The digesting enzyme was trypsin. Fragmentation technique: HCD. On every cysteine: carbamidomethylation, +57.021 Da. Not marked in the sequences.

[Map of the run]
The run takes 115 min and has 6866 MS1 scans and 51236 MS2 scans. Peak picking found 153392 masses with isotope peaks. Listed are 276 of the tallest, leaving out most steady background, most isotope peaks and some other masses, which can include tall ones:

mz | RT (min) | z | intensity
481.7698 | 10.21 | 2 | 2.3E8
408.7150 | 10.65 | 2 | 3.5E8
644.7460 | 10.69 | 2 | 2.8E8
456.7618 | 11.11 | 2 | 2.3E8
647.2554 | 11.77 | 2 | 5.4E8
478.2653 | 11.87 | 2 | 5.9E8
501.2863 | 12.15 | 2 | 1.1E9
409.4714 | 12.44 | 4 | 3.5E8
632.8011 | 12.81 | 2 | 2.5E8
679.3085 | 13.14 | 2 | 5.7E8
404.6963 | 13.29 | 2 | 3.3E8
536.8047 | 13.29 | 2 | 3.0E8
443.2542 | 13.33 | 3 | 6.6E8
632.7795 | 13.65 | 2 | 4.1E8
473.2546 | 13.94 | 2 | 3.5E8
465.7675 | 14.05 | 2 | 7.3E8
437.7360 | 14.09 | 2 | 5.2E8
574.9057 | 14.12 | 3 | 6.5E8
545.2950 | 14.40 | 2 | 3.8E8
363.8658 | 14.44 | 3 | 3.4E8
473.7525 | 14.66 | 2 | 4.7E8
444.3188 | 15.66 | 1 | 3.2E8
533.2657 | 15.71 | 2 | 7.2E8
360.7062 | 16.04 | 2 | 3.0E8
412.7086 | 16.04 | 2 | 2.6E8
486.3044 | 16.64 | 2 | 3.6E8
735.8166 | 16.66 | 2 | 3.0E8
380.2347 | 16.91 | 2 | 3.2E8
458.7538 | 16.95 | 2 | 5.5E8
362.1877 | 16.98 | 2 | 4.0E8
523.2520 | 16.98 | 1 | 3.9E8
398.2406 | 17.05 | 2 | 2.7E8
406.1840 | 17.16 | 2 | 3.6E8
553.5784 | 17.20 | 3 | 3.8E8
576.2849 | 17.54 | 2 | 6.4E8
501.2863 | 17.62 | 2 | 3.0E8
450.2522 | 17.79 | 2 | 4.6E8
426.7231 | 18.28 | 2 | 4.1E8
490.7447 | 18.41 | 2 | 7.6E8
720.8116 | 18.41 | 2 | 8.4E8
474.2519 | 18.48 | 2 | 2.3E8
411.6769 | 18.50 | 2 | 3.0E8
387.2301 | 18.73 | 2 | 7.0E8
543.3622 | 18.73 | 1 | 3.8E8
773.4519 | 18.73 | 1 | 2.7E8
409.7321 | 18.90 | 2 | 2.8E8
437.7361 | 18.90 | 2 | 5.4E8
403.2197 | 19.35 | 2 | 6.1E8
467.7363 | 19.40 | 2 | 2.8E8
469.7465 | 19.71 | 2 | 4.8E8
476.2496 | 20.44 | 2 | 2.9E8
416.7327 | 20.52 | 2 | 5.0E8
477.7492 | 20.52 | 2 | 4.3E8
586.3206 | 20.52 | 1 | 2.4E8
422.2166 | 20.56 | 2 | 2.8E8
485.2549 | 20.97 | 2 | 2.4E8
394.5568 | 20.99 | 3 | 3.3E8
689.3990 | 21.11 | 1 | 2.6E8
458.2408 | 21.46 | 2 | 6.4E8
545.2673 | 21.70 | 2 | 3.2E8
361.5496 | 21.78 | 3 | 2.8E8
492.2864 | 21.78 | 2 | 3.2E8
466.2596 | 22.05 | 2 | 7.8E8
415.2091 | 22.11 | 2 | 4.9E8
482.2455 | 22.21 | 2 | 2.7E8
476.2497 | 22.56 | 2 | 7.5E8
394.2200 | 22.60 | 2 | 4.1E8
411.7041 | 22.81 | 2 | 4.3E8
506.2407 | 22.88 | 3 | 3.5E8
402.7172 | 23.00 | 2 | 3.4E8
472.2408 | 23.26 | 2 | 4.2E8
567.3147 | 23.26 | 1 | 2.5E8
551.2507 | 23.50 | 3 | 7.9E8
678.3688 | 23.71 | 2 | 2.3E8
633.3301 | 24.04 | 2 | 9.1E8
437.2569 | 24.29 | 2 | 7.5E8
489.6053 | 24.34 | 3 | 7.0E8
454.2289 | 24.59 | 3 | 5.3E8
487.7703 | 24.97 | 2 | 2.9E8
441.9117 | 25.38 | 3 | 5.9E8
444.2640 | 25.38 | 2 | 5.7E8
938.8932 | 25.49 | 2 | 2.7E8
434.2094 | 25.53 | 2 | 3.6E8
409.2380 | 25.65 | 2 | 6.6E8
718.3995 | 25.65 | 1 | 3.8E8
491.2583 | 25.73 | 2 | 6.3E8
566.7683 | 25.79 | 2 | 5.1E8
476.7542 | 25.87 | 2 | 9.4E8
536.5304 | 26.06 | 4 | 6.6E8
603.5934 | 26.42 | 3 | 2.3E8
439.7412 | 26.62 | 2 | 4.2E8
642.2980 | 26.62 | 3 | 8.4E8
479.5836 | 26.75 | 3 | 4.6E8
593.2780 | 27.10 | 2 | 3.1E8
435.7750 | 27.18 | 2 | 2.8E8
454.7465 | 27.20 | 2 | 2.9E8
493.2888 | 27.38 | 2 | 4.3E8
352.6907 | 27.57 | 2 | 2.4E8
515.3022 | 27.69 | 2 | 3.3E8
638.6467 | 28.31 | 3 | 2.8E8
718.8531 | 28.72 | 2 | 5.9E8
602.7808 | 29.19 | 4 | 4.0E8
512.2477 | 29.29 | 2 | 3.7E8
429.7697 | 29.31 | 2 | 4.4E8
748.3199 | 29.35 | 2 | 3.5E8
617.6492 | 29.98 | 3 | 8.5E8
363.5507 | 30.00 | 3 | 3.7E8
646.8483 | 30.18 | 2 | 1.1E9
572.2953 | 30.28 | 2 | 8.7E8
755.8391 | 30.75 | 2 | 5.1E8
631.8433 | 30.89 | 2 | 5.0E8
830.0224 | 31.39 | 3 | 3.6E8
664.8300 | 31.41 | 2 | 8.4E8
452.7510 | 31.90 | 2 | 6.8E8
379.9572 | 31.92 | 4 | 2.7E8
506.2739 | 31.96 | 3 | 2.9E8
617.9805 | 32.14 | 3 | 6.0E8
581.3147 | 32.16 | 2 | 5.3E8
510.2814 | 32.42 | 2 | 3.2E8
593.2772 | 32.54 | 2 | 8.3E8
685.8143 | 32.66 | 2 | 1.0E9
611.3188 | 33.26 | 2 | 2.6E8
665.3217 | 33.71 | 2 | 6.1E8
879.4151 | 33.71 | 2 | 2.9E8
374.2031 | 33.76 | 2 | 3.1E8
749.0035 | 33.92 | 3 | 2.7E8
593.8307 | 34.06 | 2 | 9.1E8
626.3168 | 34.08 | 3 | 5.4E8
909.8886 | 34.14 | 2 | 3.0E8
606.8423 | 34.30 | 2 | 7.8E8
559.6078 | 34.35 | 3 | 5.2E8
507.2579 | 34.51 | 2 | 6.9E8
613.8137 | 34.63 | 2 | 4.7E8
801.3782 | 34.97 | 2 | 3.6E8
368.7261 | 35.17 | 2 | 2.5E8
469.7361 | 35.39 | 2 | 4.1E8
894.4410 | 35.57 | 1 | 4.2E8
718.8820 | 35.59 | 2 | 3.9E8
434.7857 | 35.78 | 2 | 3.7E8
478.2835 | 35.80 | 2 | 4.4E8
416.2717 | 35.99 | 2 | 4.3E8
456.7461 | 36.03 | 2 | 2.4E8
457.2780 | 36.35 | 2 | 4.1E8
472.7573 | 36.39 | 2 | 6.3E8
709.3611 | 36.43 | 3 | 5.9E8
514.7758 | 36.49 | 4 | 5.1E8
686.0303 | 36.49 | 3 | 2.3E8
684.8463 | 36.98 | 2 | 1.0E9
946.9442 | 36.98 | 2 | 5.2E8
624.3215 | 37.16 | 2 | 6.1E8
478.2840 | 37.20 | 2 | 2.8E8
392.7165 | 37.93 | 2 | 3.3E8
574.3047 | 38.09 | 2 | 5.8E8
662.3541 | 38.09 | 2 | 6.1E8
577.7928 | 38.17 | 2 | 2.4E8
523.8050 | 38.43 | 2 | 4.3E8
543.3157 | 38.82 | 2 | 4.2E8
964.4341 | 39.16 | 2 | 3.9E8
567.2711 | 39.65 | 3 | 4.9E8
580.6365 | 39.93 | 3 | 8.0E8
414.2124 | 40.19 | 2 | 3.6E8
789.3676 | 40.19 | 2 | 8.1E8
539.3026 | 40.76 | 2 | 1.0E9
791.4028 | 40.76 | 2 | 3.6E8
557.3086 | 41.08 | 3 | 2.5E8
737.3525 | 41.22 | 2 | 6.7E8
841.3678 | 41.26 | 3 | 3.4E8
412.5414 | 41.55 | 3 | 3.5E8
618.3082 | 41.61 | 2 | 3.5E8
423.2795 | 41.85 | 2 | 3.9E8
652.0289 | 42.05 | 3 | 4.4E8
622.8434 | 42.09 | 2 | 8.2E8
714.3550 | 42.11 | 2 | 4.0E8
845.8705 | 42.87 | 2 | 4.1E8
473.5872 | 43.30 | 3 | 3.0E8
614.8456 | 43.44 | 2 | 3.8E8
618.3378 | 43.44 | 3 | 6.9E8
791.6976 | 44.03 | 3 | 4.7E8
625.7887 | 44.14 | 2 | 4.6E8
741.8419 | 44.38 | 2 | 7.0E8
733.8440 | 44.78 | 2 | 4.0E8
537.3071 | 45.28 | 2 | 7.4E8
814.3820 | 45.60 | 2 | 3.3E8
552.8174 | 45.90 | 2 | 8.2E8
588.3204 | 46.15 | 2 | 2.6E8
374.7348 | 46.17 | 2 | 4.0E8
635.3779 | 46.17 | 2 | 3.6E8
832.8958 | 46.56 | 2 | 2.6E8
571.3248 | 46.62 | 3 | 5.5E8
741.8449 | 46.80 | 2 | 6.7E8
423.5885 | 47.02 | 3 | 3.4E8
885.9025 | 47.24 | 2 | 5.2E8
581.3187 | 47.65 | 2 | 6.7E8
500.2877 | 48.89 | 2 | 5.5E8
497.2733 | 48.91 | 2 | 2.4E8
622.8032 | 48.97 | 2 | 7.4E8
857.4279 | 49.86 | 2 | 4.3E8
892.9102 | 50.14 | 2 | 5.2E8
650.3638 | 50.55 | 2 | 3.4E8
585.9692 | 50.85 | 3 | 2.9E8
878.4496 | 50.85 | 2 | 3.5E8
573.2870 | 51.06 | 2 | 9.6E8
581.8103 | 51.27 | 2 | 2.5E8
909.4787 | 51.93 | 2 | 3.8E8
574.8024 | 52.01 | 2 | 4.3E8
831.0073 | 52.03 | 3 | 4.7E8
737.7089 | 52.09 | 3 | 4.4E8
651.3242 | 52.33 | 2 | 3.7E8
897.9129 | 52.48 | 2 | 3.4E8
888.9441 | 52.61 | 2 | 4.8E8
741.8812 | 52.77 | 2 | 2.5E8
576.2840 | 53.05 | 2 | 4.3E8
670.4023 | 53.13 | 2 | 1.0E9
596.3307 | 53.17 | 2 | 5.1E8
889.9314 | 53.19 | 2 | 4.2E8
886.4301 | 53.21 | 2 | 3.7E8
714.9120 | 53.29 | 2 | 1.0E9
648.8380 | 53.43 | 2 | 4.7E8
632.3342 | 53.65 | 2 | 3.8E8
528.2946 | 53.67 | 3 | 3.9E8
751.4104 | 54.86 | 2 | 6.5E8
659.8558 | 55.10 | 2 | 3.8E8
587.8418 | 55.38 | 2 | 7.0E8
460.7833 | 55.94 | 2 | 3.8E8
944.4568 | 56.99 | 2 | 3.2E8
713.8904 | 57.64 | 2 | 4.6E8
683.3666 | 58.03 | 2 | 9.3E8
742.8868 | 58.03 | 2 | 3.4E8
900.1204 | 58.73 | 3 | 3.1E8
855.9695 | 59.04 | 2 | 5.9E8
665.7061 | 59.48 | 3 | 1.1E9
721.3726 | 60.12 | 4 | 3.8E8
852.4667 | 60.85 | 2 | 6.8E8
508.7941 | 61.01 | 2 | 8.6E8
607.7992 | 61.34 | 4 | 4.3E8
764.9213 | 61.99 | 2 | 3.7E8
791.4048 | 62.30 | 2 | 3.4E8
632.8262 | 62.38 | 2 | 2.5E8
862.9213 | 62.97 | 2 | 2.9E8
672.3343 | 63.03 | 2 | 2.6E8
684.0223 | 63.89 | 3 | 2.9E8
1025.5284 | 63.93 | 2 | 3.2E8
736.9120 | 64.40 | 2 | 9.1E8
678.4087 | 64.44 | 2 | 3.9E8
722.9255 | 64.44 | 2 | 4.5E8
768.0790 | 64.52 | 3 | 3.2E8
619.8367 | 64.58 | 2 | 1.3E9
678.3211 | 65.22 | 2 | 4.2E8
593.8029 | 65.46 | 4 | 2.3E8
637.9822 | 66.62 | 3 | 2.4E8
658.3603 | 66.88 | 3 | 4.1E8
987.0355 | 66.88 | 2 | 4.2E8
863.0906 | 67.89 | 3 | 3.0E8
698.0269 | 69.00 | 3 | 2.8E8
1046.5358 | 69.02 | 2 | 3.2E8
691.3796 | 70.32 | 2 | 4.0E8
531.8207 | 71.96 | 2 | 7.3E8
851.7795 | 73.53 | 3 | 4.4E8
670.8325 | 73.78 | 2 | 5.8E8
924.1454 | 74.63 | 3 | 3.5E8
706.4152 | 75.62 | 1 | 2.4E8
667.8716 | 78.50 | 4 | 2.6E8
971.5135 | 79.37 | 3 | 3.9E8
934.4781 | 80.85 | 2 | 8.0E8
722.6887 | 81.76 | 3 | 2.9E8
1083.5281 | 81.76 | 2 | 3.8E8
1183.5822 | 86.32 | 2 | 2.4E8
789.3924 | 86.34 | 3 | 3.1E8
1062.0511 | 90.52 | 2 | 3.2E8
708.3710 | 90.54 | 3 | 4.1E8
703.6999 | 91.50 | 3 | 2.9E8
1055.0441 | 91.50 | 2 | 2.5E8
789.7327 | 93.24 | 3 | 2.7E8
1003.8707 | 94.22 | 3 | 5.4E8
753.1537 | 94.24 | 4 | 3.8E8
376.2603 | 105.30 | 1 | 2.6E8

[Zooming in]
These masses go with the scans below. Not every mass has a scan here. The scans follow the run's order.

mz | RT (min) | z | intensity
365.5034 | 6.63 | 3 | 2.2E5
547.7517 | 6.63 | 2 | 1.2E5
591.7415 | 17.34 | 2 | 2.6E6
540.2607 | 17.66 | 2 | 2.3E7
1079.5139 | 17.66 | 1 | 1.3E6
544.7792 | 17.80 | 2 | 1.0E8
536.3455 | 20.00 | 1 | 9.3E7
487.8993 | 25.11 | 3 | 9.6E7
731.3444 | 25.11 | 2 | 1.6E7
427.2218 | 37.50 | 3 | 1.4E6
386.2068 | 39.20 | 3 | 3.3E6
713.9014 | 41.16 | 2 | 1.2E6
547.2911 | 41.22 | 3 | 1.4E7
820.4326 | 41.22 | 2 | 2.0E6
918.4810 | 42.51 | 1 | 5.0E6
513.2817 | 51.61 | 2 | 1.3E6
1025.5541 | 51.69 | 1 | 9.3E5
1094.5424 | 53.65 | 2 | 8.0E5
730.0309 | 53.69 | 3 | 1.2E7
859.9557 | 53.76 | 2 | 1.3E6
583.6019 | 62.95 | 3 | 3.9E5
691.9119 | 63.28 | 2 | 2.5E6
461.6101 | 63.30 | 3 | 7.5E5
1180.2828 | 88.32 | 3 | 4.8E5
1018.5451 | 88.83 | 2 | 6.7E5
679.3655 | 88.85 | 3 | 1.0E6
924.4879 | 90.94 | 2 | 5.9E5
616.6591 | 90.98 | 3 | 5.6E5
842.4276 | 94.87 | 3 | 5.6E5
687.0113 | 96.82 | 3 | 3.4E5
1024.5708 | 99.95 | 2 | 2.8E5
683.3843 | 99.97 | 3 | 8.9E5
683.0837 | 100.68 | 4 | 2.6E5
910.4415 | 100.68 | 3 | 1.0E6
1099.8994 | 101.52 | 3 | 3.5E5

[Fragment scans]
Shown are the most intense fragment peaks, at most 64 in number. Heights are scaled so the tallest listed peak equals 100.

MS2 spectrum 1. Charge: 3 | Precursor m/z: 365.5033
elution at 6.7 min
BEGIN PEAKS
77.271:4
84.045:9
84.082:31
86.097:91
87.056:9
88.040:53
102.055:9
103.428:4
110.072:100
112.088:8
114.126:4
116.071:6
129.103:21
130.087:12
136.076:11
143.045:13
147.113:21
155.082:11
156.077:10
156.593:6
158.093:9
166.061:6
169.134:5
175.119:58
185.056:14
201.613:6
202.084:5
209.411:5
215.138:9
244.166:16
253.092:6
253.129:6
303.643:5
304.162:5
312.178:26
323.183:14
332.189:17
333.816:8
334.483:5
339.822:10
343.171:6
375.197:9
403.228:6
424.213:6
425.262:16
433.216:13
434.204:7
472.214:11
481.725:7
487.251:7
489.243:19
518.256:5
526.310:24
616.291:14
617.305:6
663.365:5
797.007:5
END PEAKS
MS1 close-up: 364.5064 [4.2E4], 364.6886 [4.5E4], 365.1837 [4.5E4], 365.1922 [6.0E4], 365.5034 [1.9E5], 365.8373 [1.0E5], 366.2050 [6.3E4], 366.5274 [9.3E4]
Possible identities: {"DNSDHTIHR": "firm"}
Interpreted peaks:
mz,ion
175.119,y1
312.178,y2
156.593,y2²⁺
425.262,y3
526.310,y4
663.365,y5
332.189,y5²⁺
433.216,y7²⁺
158.093,y1-NH3
323.183,y5-H2O²⁺
424.213,y7-H2O²⁺
481.725,y8-NH3²⁺
88.040,a1
202.084,a2
215.138,int TI
253.092,int DH
86.097,L/I immonium
87.056,N immonium
110.072,H immonium
112.088,R-NH3 immonium

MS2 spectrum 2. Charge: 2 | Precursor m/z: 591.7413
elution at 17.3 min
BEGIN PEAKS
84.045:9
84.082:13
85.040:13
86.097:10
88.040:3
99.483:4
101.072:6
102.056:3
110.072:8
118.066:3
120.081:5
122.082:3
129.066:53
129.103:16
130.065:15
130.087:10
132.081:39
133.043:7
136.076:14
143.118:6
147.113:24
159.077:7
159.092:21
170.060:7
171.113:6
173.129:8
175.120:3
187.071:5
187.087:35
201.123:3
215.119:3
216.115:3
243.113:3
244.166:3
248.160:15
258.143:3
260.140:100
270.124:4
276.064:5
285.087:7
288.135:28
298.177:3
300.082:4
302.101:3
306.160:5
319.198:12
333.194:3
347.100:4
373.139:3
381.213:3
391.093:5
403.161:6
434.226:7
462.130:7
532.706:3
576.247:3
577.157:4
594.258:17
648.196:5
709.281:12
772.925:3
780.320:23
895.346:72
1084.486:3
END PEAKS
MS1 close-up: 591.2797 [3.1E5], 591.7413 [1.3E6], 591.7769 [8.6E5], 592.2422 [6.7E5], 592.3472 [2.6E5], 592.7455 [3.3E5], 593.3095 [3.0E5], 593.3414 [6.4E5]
Possible identities: {"TWDADCDATK": "firm"}
Interpreted peaks:
mz,ion
147.113,y1
248.160,y2
319.198,y3
434.226,y4
594.258,y5
709.281,y6
780.320,y7
895.346,y8
288.135,b2
403.161,b3
129.103,y1-H2O
130.087,y1-NH3
576.247,y5-H2O
532.706,y9-NH3²⁺
270.124,b2-H2O
260.140,a2
159.077,int DA-CO
187.071,int DA
276.064,int DC
302.101,int DAD
347.100,int ADC
391.093,int DCD
462.130,int DADC
84.082,K-NH3 immonium
88.040,D immonium
133.043,C(cam) immonium
159.092,W immonium

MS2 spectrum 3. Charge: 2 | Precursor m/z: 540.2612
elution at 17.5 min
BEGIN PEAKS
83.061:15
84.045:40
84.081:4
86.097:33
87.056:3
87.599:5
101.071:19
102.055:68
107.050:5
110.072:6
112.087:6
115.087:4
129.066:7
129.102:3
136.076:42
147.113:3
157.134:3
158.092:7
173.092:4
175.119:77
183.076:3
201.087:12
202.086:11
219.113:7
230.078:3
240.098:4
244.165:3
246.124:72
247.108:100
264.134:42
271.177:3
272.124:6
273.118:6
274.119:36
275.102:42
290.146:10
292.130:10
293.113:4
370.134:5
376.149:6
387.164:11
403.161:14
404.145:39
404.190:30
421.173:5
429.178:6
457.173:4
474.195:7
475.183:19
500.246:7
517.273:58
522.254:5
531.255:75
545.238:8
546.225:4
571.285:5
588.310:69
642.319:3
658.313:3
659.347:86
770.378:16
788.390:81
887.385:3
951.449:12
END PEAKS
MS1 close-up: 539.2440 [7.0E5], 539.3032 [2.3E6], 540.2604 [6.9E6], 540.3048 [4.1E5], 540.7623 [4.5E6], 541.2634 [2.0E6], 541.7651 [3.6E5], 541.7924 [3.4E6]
Possible identities: {"QYEAALNDR": "firm"}
Interpreted peaks:
mz,ion
175.119,y1
290.146,y2
404.190,y3
517.273,y4
588.310,y5
659.347,y6
788.390,y7
951.449,y8
292.130,b2
421.173,b3
158.092,y1-NH3
273.118,y2-NH3
387.164,y3-NH3
500.246,y4-NH3
571.285,y5-NH3
642.319,y6-NH3
770.378,y7-H2O
274.119,b2-H2O
275.102,b2-NH3
403.161,b3-H2O
404.145,b3-NH3
474.195,b4-H2O
475.183,b4-NH3
545.238,b5-H2O
546.225,b5-NH3
887.385,b8-H2O
101.071,a1
264.134,a2
531.255,precursor-H2O²⁺
173.092,int EA-CO
183.076,int EA-H2O
201.087,int EA
230.078,int ND
272.124,int EAA
293.113,int YE
84.045,E-H2O immonium
86.097,L/I immonium
87.056,N immonium
102.055,E immonium
112.087,R-NH3 immonium
136.076,Y immonium

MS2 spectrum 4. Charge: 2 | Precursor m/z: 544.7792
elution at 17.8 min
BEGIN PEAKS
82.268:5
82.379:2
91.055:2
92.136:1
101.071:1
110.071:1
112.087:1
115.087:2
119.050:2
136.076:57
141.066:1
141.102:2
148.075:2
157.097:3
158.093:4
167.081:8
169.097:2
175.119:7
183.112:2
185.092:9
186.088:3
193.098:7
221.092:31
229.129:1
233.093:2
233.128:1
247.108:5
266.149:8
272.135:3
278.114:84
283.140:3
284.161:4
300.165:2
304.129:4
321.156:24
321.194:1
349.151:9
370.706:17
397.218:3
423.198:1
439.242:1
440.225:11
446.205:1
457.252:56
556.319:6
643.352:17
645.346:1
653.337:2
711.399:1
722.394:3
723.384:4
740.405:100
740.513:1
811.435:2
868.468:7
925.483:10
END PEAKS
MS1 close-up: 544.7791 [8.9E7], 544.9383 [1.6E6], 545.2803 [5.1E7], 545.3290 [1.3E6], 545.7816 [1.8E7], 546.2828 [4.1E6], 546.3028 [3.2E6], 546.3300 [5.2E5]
Possible identities: unassigned

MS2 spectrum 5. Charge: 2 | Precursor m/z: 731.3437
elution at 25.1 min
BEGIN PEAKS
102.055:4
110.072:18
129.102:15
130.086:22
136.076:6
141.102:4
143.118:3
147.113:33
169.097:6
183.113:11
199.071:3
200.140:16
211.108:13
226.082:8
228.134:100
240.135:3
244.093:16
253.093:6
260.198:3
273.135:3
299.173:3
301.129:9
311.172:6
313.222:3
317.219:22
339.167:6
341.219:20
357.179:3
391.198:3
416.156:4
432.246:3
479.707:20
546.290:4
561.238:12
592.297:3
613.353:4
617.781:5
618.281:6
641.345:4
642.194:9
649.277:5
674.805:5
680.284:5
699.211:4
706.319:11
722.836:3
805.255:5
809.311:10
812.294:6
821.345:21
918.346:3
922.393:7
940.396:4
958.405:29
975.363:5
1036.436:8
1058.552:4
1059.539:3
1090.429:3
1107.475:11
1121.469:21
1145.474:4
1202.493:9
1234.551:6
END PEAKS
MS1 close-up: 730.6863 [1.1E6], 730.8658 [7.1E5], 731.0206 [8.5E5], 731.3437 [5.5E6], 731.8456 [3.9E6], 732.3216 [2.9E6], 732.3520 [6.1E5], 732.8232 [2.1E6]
Possible identities: {"LNIYHDCNDGIK": "firm"}
Interpreted peaks:
mz,ion
147.113,y1
260.198,y2
317.219,y3
432.246,y4
546.290,y5
706.319,y6
821.345,y7
958.405,y8
479.707,y8²⁺
1121.469,y9
561.238,y9²⁺
1234.551,y10
617.781,y10²⁺
674.805,y11²⁺
228.134,b2
341.219,b3
641.345,b5
1145.474,b9
1202.493,b10
129.102,y1-H2O
130.086,y1-NH3
940.396,y8-H2O
211.108,b2-NH3
200.140,a2
313.222,a3
722.836,precursor-NH3²⁺
253.093,int HD
273.135,int YH-CO
301.129,int YH
391.198,int NIY
416.156,int YHD
110.072,H immonium
136.076,Y immonium
618.281,y10²⁺+i

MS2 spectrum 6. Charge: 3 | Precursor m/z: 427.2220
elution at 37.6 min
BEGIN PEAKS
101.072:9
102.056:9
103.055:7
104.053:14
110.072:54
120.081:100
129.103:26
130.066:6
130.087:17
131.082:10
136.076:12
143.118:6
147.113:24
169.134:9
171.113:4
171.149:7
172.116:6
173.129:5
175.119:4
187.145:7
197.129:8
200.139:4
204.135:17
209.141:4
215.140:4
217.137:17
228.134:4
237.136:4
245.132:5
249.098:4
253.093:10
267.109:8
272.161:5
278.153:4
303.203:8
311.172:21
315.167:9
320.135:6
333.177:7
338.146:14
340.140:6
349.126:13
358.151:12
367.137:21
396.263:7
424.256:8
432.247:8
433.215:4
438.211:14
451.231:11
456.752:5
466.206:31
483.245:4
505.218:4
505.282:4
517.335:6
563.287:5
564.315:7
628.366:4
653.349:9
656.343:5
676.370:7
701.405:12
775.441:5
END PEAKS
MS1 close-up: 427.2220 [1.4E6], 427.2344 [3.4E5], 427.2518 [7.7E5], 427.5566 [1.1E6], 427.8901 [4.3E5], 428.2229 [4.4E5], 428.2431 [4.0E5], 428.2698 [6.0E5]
Possible identities: {"FGYHVIMVEGK": "firm"}
Interpreted peaks:
mz,ion
147.113,y1
204.135,y2
333.177,y3
432.247,y4
563.287,y5
676.370,y6
775.441,y7
456.752,y8²⁺
505.218,b4
129.103,y1-H2O
130.087,y1-NH3
315.167,y3-H2O
209.141,int HV-CO
217.137,int IM-CO
237.136,int HV
245.132,int IM
358.151,int GYH
102.056,E immonium
104.053,M immonium
110.072,H immonium
120.081,F immonium
136.076,Y immonium
Likely co-fragmented peptide: HDNVIPVNIMK (3+, m/z 427.23): b2 253.093, y2 278.153, b3 367.137, b4 466.206, y4 505.282, y6 701.405

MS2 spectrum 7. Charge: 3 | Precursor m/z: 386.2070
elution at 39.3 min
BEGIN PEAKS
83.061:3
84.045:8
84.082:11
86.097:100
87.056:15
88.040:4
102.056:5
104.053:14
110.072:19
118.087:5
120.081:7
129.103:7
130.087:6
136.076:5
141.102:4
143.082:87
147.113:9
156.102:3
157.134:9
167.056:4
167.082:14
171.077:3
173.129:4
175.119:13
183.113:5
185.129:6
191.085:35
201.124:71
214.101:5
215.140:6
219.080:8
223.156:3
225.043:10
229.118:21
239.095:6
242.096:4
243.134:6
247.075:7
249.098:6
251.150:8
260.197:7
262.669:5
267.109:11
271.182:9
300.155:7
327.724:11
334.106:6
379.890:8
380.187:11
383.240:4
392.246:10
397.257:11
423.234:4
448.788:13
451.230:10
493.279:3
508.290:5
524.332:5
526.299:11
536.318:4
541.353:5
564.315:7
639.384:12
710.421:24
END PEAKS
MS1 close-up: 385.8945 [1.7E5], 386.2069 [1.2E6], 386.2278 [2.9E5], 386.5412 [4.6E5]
Possible identities: {"SMDLAIEHLK": "firm"}
Interpreted peaks:
mz,ion
147.113,y1
260.197,y2
397.257,y3
526.299,y4
639.384,y5
710.421,y6
219.080,b2
334.106,b3
129.103,y1-H2O
130.087,y1-NH3
508.290,y4-H2O
191.085,a2
300.155,int DLA
451.230,int AIEH
493.279,int IEHL
84.045,E-H2O immonium
84.082,K-NH3 immonium
86.097,L/I immonium
88.040,D immonium
102.056,E immonium
104.053,M immonium
110.072,H immonium

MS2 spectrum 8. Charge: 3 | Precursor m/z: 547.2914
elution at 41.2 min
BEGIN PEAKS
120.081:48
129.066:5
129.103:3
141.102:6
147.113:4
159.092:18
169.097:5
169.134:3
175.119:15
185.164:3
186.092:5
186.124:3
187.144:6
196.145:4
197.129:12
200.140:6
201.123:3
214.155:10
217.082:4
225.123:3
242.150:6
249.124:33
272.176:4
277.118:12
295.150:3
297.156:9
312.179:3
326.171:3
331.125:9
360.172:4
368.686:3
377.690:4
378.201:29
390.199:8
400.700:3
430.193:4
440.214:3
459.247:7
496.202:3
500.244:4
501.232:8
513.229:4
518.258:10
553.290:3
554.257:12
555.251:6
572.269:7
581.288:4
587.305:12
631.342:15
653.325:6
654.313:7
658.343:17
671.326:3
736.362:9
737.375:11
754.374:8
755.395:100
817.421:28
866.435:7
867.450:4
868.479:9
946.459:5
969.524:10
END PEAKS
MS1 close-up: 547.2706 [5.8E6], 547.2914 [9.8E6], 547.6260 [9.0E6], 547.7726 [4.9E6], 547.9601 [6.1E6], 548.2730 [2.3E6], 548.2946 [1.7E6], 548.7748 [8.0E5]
Possible identities: {"QITDNVTIPAQFHR": "firm"}
Interpreted peaks:
mz,ion
175.119,y1
312.179,y2
459.247,y3
587.305,y4
658.343,y5
755.395,y6
378.201,y6²⁺
868.479,y7
969.524,y8
242.150,b2
572.269,b5
295.150,y2-NH3
225.123,b2-NH3
326.171,b3-NH3
440.214,b4-H2O
554.257,b5-H2O
653.325,b6-H2O
654.313,b6-NH3
754.374,b7-H2O
867.450,b8-H2O
214.155,a2
141.102,int PA-CO
169.097,int PA
201.123,int VT
217.082,int TD
297.156,int PAQ
331.125,int TDN
430.193,int TDNV
581.288,int PAQFH
120.081,F immonium
Likely co-fragmented peptide: FEWLQNEK (2+, m/z 547.27): y1 147.113, b2 277.118, y3 390.199, y4 518.258, y5 631.342, y6 817.421, y7 946.459

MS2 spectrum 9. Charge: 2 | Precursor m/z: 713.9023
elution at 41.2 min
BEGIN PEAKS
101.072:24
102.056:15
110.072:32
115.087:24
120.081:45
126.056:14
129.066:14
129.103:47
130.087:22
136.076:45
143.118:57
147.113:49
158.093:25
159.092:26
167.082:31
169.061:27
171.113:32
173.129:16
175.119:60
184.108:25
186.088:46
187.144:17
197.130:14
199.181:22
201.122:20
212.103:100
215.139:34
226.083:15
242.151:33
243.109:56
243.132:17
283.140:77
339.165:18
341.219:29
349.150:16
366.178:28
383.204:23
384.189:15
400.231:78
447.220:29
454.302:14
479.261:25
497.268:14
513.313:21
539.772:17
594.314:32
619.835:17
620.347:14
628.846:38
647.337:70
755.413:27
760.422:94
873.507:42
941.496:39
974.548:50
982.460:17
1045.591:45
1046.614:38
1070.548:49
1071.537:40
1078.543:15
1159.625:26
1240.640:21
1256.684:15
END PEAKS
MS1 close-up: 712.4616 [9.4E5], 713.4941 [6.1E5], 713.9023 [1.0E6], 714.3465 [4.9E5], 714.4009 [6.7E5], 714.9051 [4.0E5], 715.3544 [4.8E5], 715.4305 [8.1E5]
Possible identities: {"AVPNATIISLNGEK": "firm"}
Interpreted peaks:
mz,ion
147.113,y1
447.220,y4
647.337,y6
760.422,y7
873.507,y8
974.548,y9
1045.591,y10
1159.625,y11
1256.684,y12
628.846,y12²⁺
171.113,b2
129.103,y1-H2O
130.087,y1-NH3
479.261,y9-NH3²⁺
619.835,y12-H2O²⁺
143.118,a2
283.140,int PNA
384.189,int PNAT
102.056,E immonium
Likely co-fragmented peptide: GQGIEWNQLPQR (2+, m/z 713.37): y1 175.119, b2 186.088, b3 243.109, y3 400.231, y4 513.313, y6 755.413, y7 941.496, y10 1240.640

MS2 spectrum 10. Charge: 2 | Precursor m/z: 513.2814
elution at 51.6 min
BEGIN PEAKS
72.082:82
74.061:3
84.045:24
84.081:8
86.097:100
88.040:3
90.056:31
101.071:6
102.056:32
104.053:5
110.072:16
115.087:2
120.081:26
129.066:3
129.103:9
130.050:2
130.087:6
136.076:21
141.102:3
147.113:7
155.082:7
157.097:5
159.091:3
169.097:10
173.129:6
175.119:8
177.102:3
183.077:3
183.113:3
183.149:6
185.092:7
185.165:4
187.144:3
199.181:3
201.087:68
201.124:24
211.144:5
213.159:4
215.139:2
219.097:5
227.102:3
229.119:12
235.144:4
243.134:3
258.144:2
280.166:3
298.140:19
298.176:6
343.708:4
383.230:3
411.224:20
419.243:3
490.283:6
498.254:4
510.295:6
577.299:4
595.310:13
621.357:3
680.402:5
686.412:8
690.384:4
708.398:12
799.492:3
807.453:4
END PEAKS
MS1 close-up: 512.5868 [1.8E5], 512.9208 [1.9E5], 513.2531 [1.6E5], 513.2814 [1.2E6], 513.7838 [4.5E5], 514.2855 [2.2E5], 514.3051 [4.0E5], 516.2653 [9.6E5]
Possible identities: {"SPLPAELVEA": "firm"}
Interpreted peaks:
mz,ion
90.056,y1
219.097,y2
185.092,b2
298.176,b3
595.310,b6
708.398,b7
807.453,b8
201.087,y2-H2O
280.166,b3-H2O
577.299,b6-H2O
690.384,b7-H2O
157.097,a2
680.402,a7
141.102,int PA-CO
169.097,int PA
183.149,int PL-CO
185.165,int LV-CO
201.124,int VE-CO
211.144,int PL
213.159,int LV
215.139,int EL-CO
229.119,int VE
243.134,int EL
298.140,int PAE
411.224,int LPAE
510.295,int PAELV
621.357,int PLPAEL
72.082,V immonium
84.045,E-H2O immonium
86.097,L/I immonium
102.056,E immonium

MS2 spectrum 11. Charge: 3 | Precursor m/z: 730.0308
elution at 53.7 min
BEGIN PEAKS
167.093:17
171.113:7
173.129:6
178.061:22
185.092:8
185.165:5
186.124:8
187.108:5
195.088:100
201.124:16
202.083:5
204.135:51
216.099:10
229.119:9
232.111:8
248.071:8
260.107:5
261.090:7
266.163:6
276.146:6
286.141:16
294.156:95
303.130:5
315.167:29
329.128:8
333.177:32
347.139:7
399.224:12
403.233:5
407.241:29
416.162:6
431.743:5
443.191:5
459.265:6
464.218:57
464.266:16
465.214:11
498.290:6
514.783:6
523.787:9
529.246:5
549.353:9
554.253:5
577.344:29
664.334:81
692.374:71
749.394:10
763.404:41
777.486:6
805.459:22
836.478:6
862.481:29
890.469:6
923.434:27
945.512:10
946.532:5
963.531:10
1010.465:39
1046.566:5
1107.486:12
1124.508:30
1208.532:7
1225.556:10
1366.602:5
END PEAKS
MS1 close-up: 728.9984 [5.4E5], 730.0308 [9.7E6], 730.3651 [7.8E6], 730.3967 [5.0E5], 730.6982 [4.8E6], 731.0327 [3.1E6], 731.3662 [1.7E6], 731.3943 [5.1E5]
Possible identities: {"GHVIGIDLGTTNSCVSIMEGK": "firm"}
Interpreted peaks:
mz,ion
204.135,y2
333.177,y3
167.093,y3²⁺
464.218,y4
664.334,y6
763.404,y7
923.434,y8
1010.465,y9
1124.508,y10
1225.556,y11
195.088,b2
294.156,b3
407.241,b4
464.266,b5
577.344,b6
692.374,b7
805.459,b8
403.233,b8²⁺
862.481,b9
431.743,b9²⁺
963.531,b10
186.124,y2-H2O
187.108,y2-NH3
315.167,y3-H2O
1107.486,y10-NH3
1208.532,y11-NH3
1366.602,y13-NH3
276.146,b3-H2O
945.512,b10-H2O
1046.566,b11-H2O
523.787,b11-H2O²⁺
266.163,a3
549.353,a6
171.113,int IG
173.129,int SI-CO
201.124,int SI
202.083,int NS
216.099,int TN
229.119,int ID
232.111,int CV-CO
248.071,int SC
260.107,int CV
261.090,int ME
286.141,int GID
303.130,int TNS
329.128,int SCV-H2O
347.139,int SCV
399.224,int IGID

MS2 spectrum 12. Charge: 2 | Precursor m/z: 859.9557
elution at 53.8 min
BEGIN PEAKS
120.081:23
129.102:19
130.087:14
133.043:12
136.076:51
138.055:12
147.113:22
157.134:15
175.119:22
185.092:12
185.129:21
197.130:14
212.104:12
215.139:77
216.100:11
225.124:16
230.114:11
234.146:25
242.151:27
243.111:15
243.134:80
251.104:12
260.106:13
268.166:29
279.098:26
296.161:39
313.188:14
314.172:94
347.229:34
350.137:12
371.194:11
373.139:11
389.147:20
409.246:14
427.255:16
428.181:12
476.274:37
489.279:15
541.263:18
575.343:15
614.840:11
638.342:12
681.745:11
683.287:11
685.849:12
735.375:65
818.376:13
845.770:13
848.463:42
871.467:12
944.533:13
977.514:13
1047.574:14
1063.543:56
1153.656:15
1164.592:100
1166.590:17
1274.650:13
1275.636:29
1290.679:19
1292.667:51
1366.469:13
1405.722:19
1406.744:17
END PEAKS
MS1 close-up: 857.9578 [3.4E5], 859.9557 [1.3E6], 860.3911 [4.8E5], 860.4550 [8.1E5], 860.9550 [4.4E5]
Possible identities: {"ELALQTSQICVELSK": "firm"}
Interpreted peaks:
mz,ion
147.113,y1
234.146,y2
347.229,y3
476.274,y4
575.343,y5
735.375,y6
848.463,y7
1063.543,y9
1164.592,y10
1292.667,y11
1405.722,y12
243.134,b2
314.172,b3
427.255,b4
871.467,b8
129.102,y1-H2O
130.087,y1-NH3
1274.650,y11-H2O
1275.636,y11-NH3
225.124,b2-H2O
296.161,b3-H2O
409.246,b4-H2O
638.342,b6-H2O
215.139,a2
157.134,int LA-CO
185.129,int LA
212.104,int QT-H2O
216.100,int SQ
230.114,int QT
242.151,int LQ
260.106,int CV
313.188,int ALQ
389.147,int CVE
133.043,C(cam) immonium

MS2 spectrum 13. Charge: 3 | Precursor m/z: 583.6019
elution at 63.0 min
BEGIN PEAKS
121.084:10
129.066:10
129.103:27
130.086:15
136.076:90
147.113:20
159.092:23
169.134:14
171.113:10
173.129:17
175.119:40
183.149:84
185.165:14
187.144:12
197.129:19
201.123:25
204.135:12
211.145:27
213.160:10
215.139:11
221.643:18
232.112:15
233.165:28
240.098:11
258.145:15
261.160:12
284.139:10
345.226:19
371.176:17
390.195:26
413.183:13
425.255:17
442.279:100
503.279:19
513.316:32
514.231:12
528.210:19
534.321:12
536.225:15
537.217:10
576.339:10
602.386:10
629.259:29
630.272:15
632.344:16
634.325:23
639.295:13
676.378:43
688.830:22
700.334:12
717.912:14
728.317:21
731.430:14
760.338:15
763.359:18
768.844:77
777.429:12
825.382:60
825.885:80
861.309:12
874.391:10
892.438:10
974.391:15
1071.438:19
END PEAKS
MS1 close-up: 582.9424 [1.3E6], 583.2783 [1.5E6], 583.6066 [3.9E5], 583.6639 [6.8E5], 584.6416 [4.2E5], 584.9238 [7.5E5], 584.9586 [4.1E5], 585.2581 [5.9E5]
Possible identities: {"TPWEDVEQEMINEK via the M+1 peak": "firm"}
Interpreted peaks:
mz,ion
147.113,y1
390.195,y3
503.279,y4
634.325,y5
763.359,y6
514.231,b4
629.259,b5
728.317,b6
129.103,y1-H2O
130.086,y1-NH3
258.145,y2-H2O
874.391,y7-NH3
171.113,a2
159.092,W immonium

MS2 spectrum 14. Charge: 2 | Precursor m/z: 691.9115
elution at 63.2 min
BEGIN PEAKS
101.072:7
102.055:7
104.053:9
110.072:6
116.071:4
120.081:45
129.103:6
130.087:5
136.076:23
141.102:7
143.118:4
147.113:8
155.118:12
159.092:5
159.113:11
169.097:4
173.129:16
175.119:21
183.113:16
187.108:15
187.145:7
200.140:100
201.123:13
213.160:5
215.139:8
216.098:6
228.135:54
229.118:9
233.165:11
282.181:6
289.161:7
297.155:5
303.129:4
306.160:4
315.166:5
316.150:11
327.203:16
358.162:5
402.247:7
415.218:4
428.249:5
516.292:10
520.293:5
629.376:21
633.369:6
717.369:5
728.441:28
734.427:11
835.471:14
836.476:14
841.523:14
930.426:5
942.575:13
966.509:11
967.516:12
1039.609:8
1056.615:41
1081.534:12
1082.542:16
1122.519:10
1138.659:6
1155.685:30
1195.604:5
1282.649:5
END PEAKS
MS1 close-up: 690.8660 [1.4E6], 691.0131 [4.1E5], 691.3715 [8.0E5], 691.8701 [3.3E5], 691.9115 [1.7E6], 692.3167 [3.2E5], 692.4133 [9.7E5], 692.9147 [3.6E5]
Possible identities: {"NIVNTLVLNLNR": "firm"}
Interpreted peaks:
mz,ion
175.119,y1
289.161,y2
402.247,y3
516.292,y4
629.376,y5
728.441,y6
841.523,y7
942.575,y8
1056.615,y9
1155.685,y10
228.135,b2
327.203,b3
520.293,y9-NH3²⁺
1138.659,y10-NH3
200.140,a2
187.145,int TL-CO
213.160,int IV
215.139,int TL
216.098,int NT
297.155,int VNT-H2O
315.166,int VNT
428.249,int IVNT

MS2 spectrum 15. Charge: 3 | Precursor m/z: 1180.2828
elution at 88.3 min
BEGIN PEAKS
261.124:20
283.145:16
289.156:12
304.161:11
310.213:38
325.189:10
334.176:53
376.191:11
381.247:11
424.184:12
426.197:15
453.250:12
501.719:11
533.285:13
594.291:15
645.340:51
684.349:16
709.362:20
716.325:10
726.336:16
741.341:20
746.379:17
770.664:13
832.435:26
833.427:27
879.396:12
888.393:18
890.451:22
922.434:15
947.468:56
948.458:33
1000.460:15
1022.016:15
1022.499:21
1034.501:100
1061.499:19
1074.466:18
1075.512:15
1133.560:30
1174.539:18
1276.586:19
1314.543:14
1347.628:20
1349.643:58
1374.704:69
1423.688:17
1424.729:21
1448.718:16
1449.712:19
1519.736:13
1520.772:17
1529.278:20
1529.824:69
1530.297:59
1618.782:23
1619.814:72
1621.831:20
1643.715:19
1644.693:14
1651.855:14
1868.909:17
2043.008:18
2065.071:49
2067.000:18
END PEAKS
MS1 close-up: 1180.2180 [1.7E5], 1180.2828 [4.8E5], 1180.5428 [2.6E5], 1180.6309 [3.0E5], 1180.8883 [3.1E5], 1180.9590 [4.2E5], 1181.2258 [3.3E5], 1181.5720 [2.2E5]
Possible identities: {"AVYFPIVPSSIGEIPVHISAIASQGGDAVEMNLR via the M+1 peak": "good"}
Interpreted peaks:
mz,ion
533.285,y4
832.435,y7
947.468,y8
1061.499,y10
1276.586,y12
1347.628,y13
1618.782,y16
1868.909,y18
2065.071,y20
1374.704,y27²⁺
1529.278,y30²⁺
334.176,b3
1520.772,y30-NH3²⁺
310.213,int PIV

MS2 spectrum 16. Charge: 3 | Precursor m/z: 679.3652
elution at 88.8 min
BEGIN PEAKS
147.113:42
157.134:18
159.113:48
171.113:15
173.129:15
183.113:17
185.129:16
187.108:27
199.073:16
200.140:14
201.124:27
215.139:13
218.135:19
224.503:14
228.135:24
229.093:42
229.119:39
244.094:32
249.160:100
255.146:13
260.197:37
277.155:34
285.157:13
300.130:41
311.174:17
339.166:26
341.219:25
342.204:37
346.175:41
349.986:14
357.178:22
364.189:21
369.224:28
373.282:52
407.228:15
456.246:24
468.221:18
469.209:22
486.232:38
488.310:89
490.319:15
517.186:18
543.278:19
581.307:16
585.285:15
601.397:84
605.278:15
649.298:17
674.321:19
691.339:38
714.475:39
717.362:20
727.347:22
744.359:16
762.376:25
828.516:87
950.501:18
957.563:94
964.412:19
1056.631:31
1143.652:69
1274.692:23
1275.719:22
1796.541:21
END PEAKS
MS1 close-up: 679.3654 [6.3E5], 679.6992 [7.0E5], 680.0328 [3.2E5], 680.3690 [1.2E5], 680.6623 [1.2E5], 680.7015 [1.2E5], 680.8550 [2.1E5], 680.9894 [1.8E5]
Possible identities: {"IYSVNNAMSVENLIDLLK": "firm"}
Interpreted peaks:
mz,ion
147.113,y1
260.197,y2
373.282,y3
488.310,y4
601.397,y5
714.475,y6
828.516,y7
957.563,y8
1056.631,y9
1143.652,y10
1274.692,y11
277.155,b2
364.189,b3
691.339,b6
762.376,b7
346.175,b3-H2O
674.321,b6-NH3
744.359,b7-H2O
249.160,a2
159.113,int SV-CO
187.108,int SV
200.140,int NL-CO
201.124,int VE-CO
228.135,int NL
229.093,int NN
229.119,int VE
244.094,int EN
300.130,int NNA
339.166,int ENL-H2O
341.219,int NLI
342.204,int LID
357.178,int ENL
456.246,int VENL

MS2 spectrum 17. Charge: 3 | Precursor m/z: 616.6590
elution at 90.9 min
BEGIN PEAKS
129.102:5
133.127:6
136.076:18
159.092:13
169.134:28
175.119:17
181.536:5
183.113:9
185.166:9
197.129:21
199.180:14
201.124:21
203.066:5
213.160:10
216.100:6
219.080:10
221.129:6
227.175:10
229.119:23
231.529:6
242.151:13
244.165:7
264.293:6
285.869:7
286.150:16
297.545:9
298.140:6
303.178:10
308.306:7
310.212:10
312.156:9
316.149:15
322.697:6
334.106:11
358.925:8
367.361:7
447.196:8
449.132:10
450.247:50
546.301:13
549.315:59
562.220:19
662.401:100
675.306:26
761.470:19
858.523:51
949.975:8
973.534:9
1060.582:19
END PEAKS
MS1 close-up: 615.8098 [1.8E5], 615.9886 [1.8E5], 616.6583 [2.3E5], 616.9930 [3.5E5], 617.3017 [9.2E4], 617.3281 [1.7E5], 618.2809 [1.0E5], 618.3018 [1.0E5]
Possible identities: {"LDMSDLLSDPVLVFQR": "firm"}
Interpreted peaks:
mz,ion
175.119,y1
303.178,y2
450.247,y3
549.315,y4
662.401,y5
761.470,y6
858.523,y7
1060.582,y9
229.119,b2
447.196,b4
562.220,b5
675.306,b6
286.150,y2-NH3
201.124,a2
169.134,int PV-CO
185.166,int VL-CO
197.129,int PV
199.180,int LL-CO
203.066,int SD
213.160,int VL
219.080,int MS
227.175,int LL
298.140,int SDL-H2O
310.212,int PVL
312.156,int DPV
316.149,int SDL
334.106,int DMS
449.132,int DMSD

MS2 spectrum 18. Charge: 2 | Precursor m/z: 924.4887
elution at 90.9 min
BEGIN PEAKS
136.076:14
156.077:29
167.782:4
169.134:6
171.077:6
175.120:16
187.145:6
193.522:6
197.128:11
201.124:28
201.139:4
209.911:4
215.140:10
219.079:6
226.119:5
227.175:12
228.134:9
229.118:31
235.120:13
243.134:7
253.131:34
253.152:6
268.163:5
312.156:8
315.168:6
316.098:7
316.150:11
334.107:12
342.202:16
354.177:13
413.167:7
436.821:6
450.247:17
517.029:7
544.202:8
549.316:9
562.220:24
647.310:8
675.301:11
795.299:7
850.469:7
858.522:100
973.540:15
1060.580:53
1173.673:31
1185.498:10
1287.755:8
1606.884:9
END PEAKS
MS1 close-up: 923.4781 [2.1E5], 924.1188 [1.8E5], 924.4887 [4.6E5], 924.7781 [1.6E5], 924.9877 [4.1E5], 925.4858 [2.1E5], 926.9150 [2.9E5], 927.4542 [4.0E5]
The same neutral mass as scan 17, in a different charge state and at about the same time. The peaks in common include that scan's b2, b5, b6, y1, y3, y4, y7 and y9.
Possible identities: {"LDMSDLLSDPVLVFQR": "firm"}
Interpreted peaks:
mz,ion
175.120,y1
450.247,y3
549.316,y4
858.522,y7
973.540,y8
1060.580,y9
1173.673,y10
229.118,b2
562.220,b5
675.301,b6
201.124,a2
647.310,a6
169.134,int PV-CO
197.128,int PV
219.079,int MS
227.175,int LL
312.156,int DPV
316.098,int DMS-H2O
316.150,int SDL
334.107,int DMS
342.202,int DLL

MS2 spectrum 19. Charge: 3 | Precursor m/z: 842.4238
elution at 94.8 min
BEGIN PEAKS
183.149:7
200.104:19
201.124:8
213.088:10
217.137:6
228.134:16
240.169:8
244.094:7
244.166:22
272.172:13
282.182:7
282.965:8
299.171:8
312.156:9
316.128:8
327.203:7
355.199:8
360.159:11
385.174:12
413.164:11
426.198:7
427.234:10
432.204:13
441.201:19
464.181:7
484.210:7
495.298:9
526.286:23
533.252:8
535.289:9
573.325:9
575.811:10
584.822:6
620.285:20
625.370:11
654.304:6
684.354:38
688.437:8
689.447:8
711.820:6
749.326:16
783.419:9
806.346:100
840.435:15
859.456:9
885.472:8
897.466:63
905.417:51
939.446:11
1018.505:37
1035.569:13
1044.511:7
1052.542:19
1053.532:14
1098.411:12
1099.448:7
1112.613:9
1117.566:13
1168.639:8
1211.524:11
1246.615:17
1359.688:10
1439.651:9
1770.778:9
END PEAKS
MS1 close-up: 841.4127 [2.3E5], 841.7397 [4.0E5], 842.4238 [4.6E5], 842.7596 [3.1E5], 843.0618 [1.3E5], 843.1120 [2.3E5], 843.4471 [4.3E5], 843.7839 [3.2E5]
Possible identities: {"GPIQVWEELFGSDGIGGVPDVEPK": "good"}
Interpreted peaks:
mz,ion
244.166,y2
684.354,y6
783.419,y7
840.435,y8
897.466,y9
495.298,b5
939.446,b8
1052.542,b9
355.199,y3-H2O
240.169,a3
228.134,int GIG
312.156,int VPD
327.203,int IGGV
Likely co-fragmented peptide: AQVQVVAGTNTVLEVLVGESTCPR (3+, m/z 843.11): b2 200.104, y2 272.172, b3 299.171, y3 432.204, y4 533.252, y5 620.285, y6 749.326, y7 806.346, y8 905.417, y10 1117.566, y12 1359.688

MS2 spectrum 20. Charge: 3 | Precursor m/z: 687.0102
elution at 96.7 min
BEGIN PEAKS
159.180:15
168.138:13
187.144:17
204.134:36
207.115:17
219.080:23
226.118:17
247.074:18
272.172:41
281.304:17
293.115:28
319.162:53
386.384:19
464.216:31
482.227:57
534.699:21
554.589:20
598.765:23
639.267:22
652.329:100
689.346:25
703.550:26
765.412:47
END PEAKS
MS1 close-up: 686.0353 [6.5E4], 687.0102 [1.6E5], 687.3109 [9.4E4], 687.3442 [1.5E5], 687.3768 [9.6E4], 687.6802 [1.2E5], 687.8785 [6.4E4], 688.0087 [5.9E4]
Possible identities: not identified

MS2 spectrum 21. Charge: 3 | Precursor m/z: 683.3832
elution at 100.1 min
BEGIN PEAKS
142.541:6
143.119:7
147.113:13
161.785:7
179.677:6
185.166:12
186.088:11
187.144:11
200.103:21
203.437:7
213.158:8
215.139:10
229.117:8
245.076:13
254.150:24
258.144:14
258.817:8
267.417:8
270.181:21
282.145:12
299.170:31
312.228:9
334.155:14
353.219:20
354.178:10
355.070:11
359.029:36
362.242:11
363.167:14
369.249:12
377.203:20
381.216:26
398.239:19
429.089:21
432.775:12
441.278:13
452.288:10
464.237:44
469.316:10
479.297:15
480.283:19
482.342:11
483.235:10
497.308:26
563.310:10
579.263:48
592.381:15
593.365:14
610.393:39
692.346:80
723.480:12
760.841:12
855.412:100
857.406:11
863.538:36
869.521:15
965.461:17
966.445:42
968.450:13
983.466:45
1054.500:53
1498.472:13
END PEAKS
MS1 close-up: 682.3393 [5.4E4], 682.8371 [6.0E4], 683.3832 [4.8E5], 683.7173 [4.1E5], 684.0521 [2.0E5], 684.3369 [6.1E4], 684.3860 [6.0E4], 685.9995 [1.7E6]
Possible identities: {"QGLVVLLGTLAQYIDSTEK": "firm"}
Interpreted peaks:
mz,ion
147.113,y1
377.203,y3
464.237,y4
579.263,y5
692.346,y6
855.412,y7
983.466,y8
1054.500,y9
186.088,b2
299.170,b3
398.239,b4
497.308,b5
610.393,b6
723.480,b7
258.144,y2-H2O
965.461,y8-H2O
966.445,y8-NH3
483.235,y8-H2O²⁺
282.145,b3-NH3
381.216,b4-NH3
479.297,b5-H2O
480.283,b5-NH3
592.381,b6-H2O
593.365,b6-NH3
863.538,b9-H2O
469.316,a5
185.166,int LV-CO
187.144,int TL-CO
200.103,int AQ
213.158,int LV
215.139,int TL
229.117,int ID
270.181,int GLV
312.228,int LVV
363.167,int AQY
369.249,int GLVV

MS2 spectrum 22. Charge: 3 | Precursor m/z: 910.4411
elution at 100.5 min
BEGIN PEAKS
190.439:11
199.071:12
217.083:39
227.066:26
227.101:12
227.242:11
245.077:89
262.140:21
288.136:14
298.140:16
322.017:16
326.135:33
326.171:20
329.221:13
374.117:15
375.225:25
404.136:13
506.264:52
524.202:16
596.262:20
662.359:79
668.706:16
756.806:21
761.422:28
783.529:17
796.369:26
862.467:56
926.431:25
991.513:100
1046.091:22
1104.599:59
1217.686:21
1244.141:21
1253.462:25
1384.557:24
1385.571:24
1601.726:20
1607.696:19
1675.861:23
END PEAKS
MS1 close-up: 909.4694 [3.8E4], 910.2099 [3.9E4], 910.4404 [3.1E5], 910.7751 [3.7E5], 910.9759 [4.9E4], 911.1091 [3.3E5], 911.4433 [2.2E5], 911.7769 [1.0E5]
Possible identities: {"EDVDEESIHCGLQLIETVGVMLDK": "firm"}
Interpreted peaks:
mz,ion
262.140,y2
375.225,y3
506.264,y4
662.359,y6
761.422,y7
862.467,y8
991.513,y9
1104.599,y10
1217.686,y11
1675.861,y15
245.077,b2
1384.557,b12
756.806,b13²⁺
227.066,b2-H2O
326.135,b3-H2O
1253.462,b11-H2O
1607.696,b14-H2O
217.083,a2
288.136,int GVM
374.117,int DEE
1385.571,b12+i

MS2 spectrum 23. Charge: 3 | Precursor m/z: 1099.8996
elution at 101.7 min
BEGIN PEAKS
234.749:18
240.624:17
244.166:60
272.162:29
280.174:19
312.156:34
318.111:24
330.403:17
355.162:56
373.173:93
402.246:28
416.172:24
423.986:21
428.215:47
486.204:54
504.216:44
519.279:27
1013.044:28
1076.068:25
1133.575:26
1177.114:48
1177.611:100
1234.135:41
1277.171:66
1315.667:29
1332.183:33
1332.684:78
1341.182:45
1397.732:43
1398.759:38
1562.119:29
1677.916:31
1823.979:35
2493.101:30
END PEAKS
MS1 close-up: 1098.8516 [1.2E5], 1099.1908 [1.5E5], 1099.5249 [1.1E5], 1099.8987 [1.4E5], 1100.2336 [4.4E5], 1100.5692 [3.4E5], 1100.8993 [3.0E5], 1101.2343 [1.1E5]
Possible identities: {"SVADMIQSLSDQAQFVTTTFRPELLATAEK": "good"}
Interpreted peaks:
mz,ion
519.279,y5
1823.979,y16
1076.068,y19²⁺
1133.575,y20²⁺
1177.114,y21²⁺
1277.171,y23²⁺
1341.182,y24²⁺
1397.732,y25²⁺
373.173,b4
504.216,b5
1332.183,y24-H2O²⁺
1332.684,y24-NH3²⁺
355.162,b4-H2O
486.204,b5-H2O
318.111,int ADM
1177.611,y21²⁺+i

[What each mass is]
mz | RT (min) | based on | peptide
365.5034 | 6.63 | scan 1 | DNSDHTIHR
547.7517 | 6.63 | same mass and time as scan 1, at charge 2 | DNSDHTIHR
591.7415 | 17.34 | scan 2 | TWDADCDATK
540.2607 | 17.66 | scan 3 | QYEAALNDR
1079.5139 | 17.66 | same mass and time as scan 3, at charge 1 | QYEAALNDR
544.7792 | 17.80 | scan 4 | unknown
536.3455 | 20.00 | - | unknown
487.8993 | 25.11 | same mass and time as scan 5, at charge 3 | LNIYHDCNDGIK
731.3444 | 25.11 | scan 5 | LNIYHDCNDGIK
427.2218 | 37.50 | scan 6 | FGYHVIMVEGK
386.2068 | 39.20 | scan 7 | SMDLAIEHLK
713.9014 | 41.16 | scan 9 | AVPNATIISLNGEK
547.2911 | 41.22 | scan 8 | QITDNVTIPAQFHR
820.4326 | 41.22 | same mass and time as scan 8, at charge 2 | QITDNVTIPAQFHR
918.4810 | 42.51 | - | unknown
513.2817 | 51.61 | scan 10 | SPLPAELVEA
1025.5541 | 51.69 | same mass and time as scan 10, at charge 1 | SPLPAELVEA
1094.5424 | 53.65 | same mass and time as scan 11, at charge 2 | GHVIGIDLGTTNSCVSIMEGK
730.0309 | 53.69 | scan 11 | GHVIGIDLGTTNSCVSIMEGK
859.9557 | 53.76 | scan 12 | ELALQTSQICVELSK
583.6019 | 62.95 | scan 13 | TPWEDVEQEMINEK via the M+1 peak
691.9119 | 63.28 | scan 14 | NIVNTLVLNLNR
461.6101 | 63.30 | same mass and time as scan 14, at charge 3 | NIVNTLVLNLNR
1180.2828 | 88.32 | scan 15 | AVYFPIVPSSIGEIPVHISAIASQGGDAVEMNLR via the M+1 peak
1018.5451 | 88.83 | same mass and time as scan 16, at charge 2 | IYSVNNAMSVENLIDLLK
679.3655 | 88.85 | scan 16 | IYSVNNAMSVENLIDLLK
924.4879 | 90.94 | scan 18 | LDMSDLLSDPVLVFQR
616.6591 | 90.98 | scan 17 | LDMSDLLSDPVLVFQR
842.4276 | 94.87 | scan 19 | GPIQVWEELFGSDGIGGVPDVEPK
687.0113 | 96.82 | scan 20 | unknown
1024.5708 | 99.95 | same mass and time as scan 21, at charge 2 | QGLVVLLGTLAQYIDSTEK
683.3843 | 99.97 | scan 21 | QGLVVLLGTLAQYIDSTEK
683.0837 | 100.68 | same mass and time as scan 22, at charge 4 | EDVDEESIHCGLQLIETVGVMLDK
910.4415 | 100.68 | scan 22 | EDVDEESIHCGLQLIETVGVMLDK
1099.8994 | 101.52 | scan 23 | SVADMIQSLSDQAQFVTTTFRPELLATAEK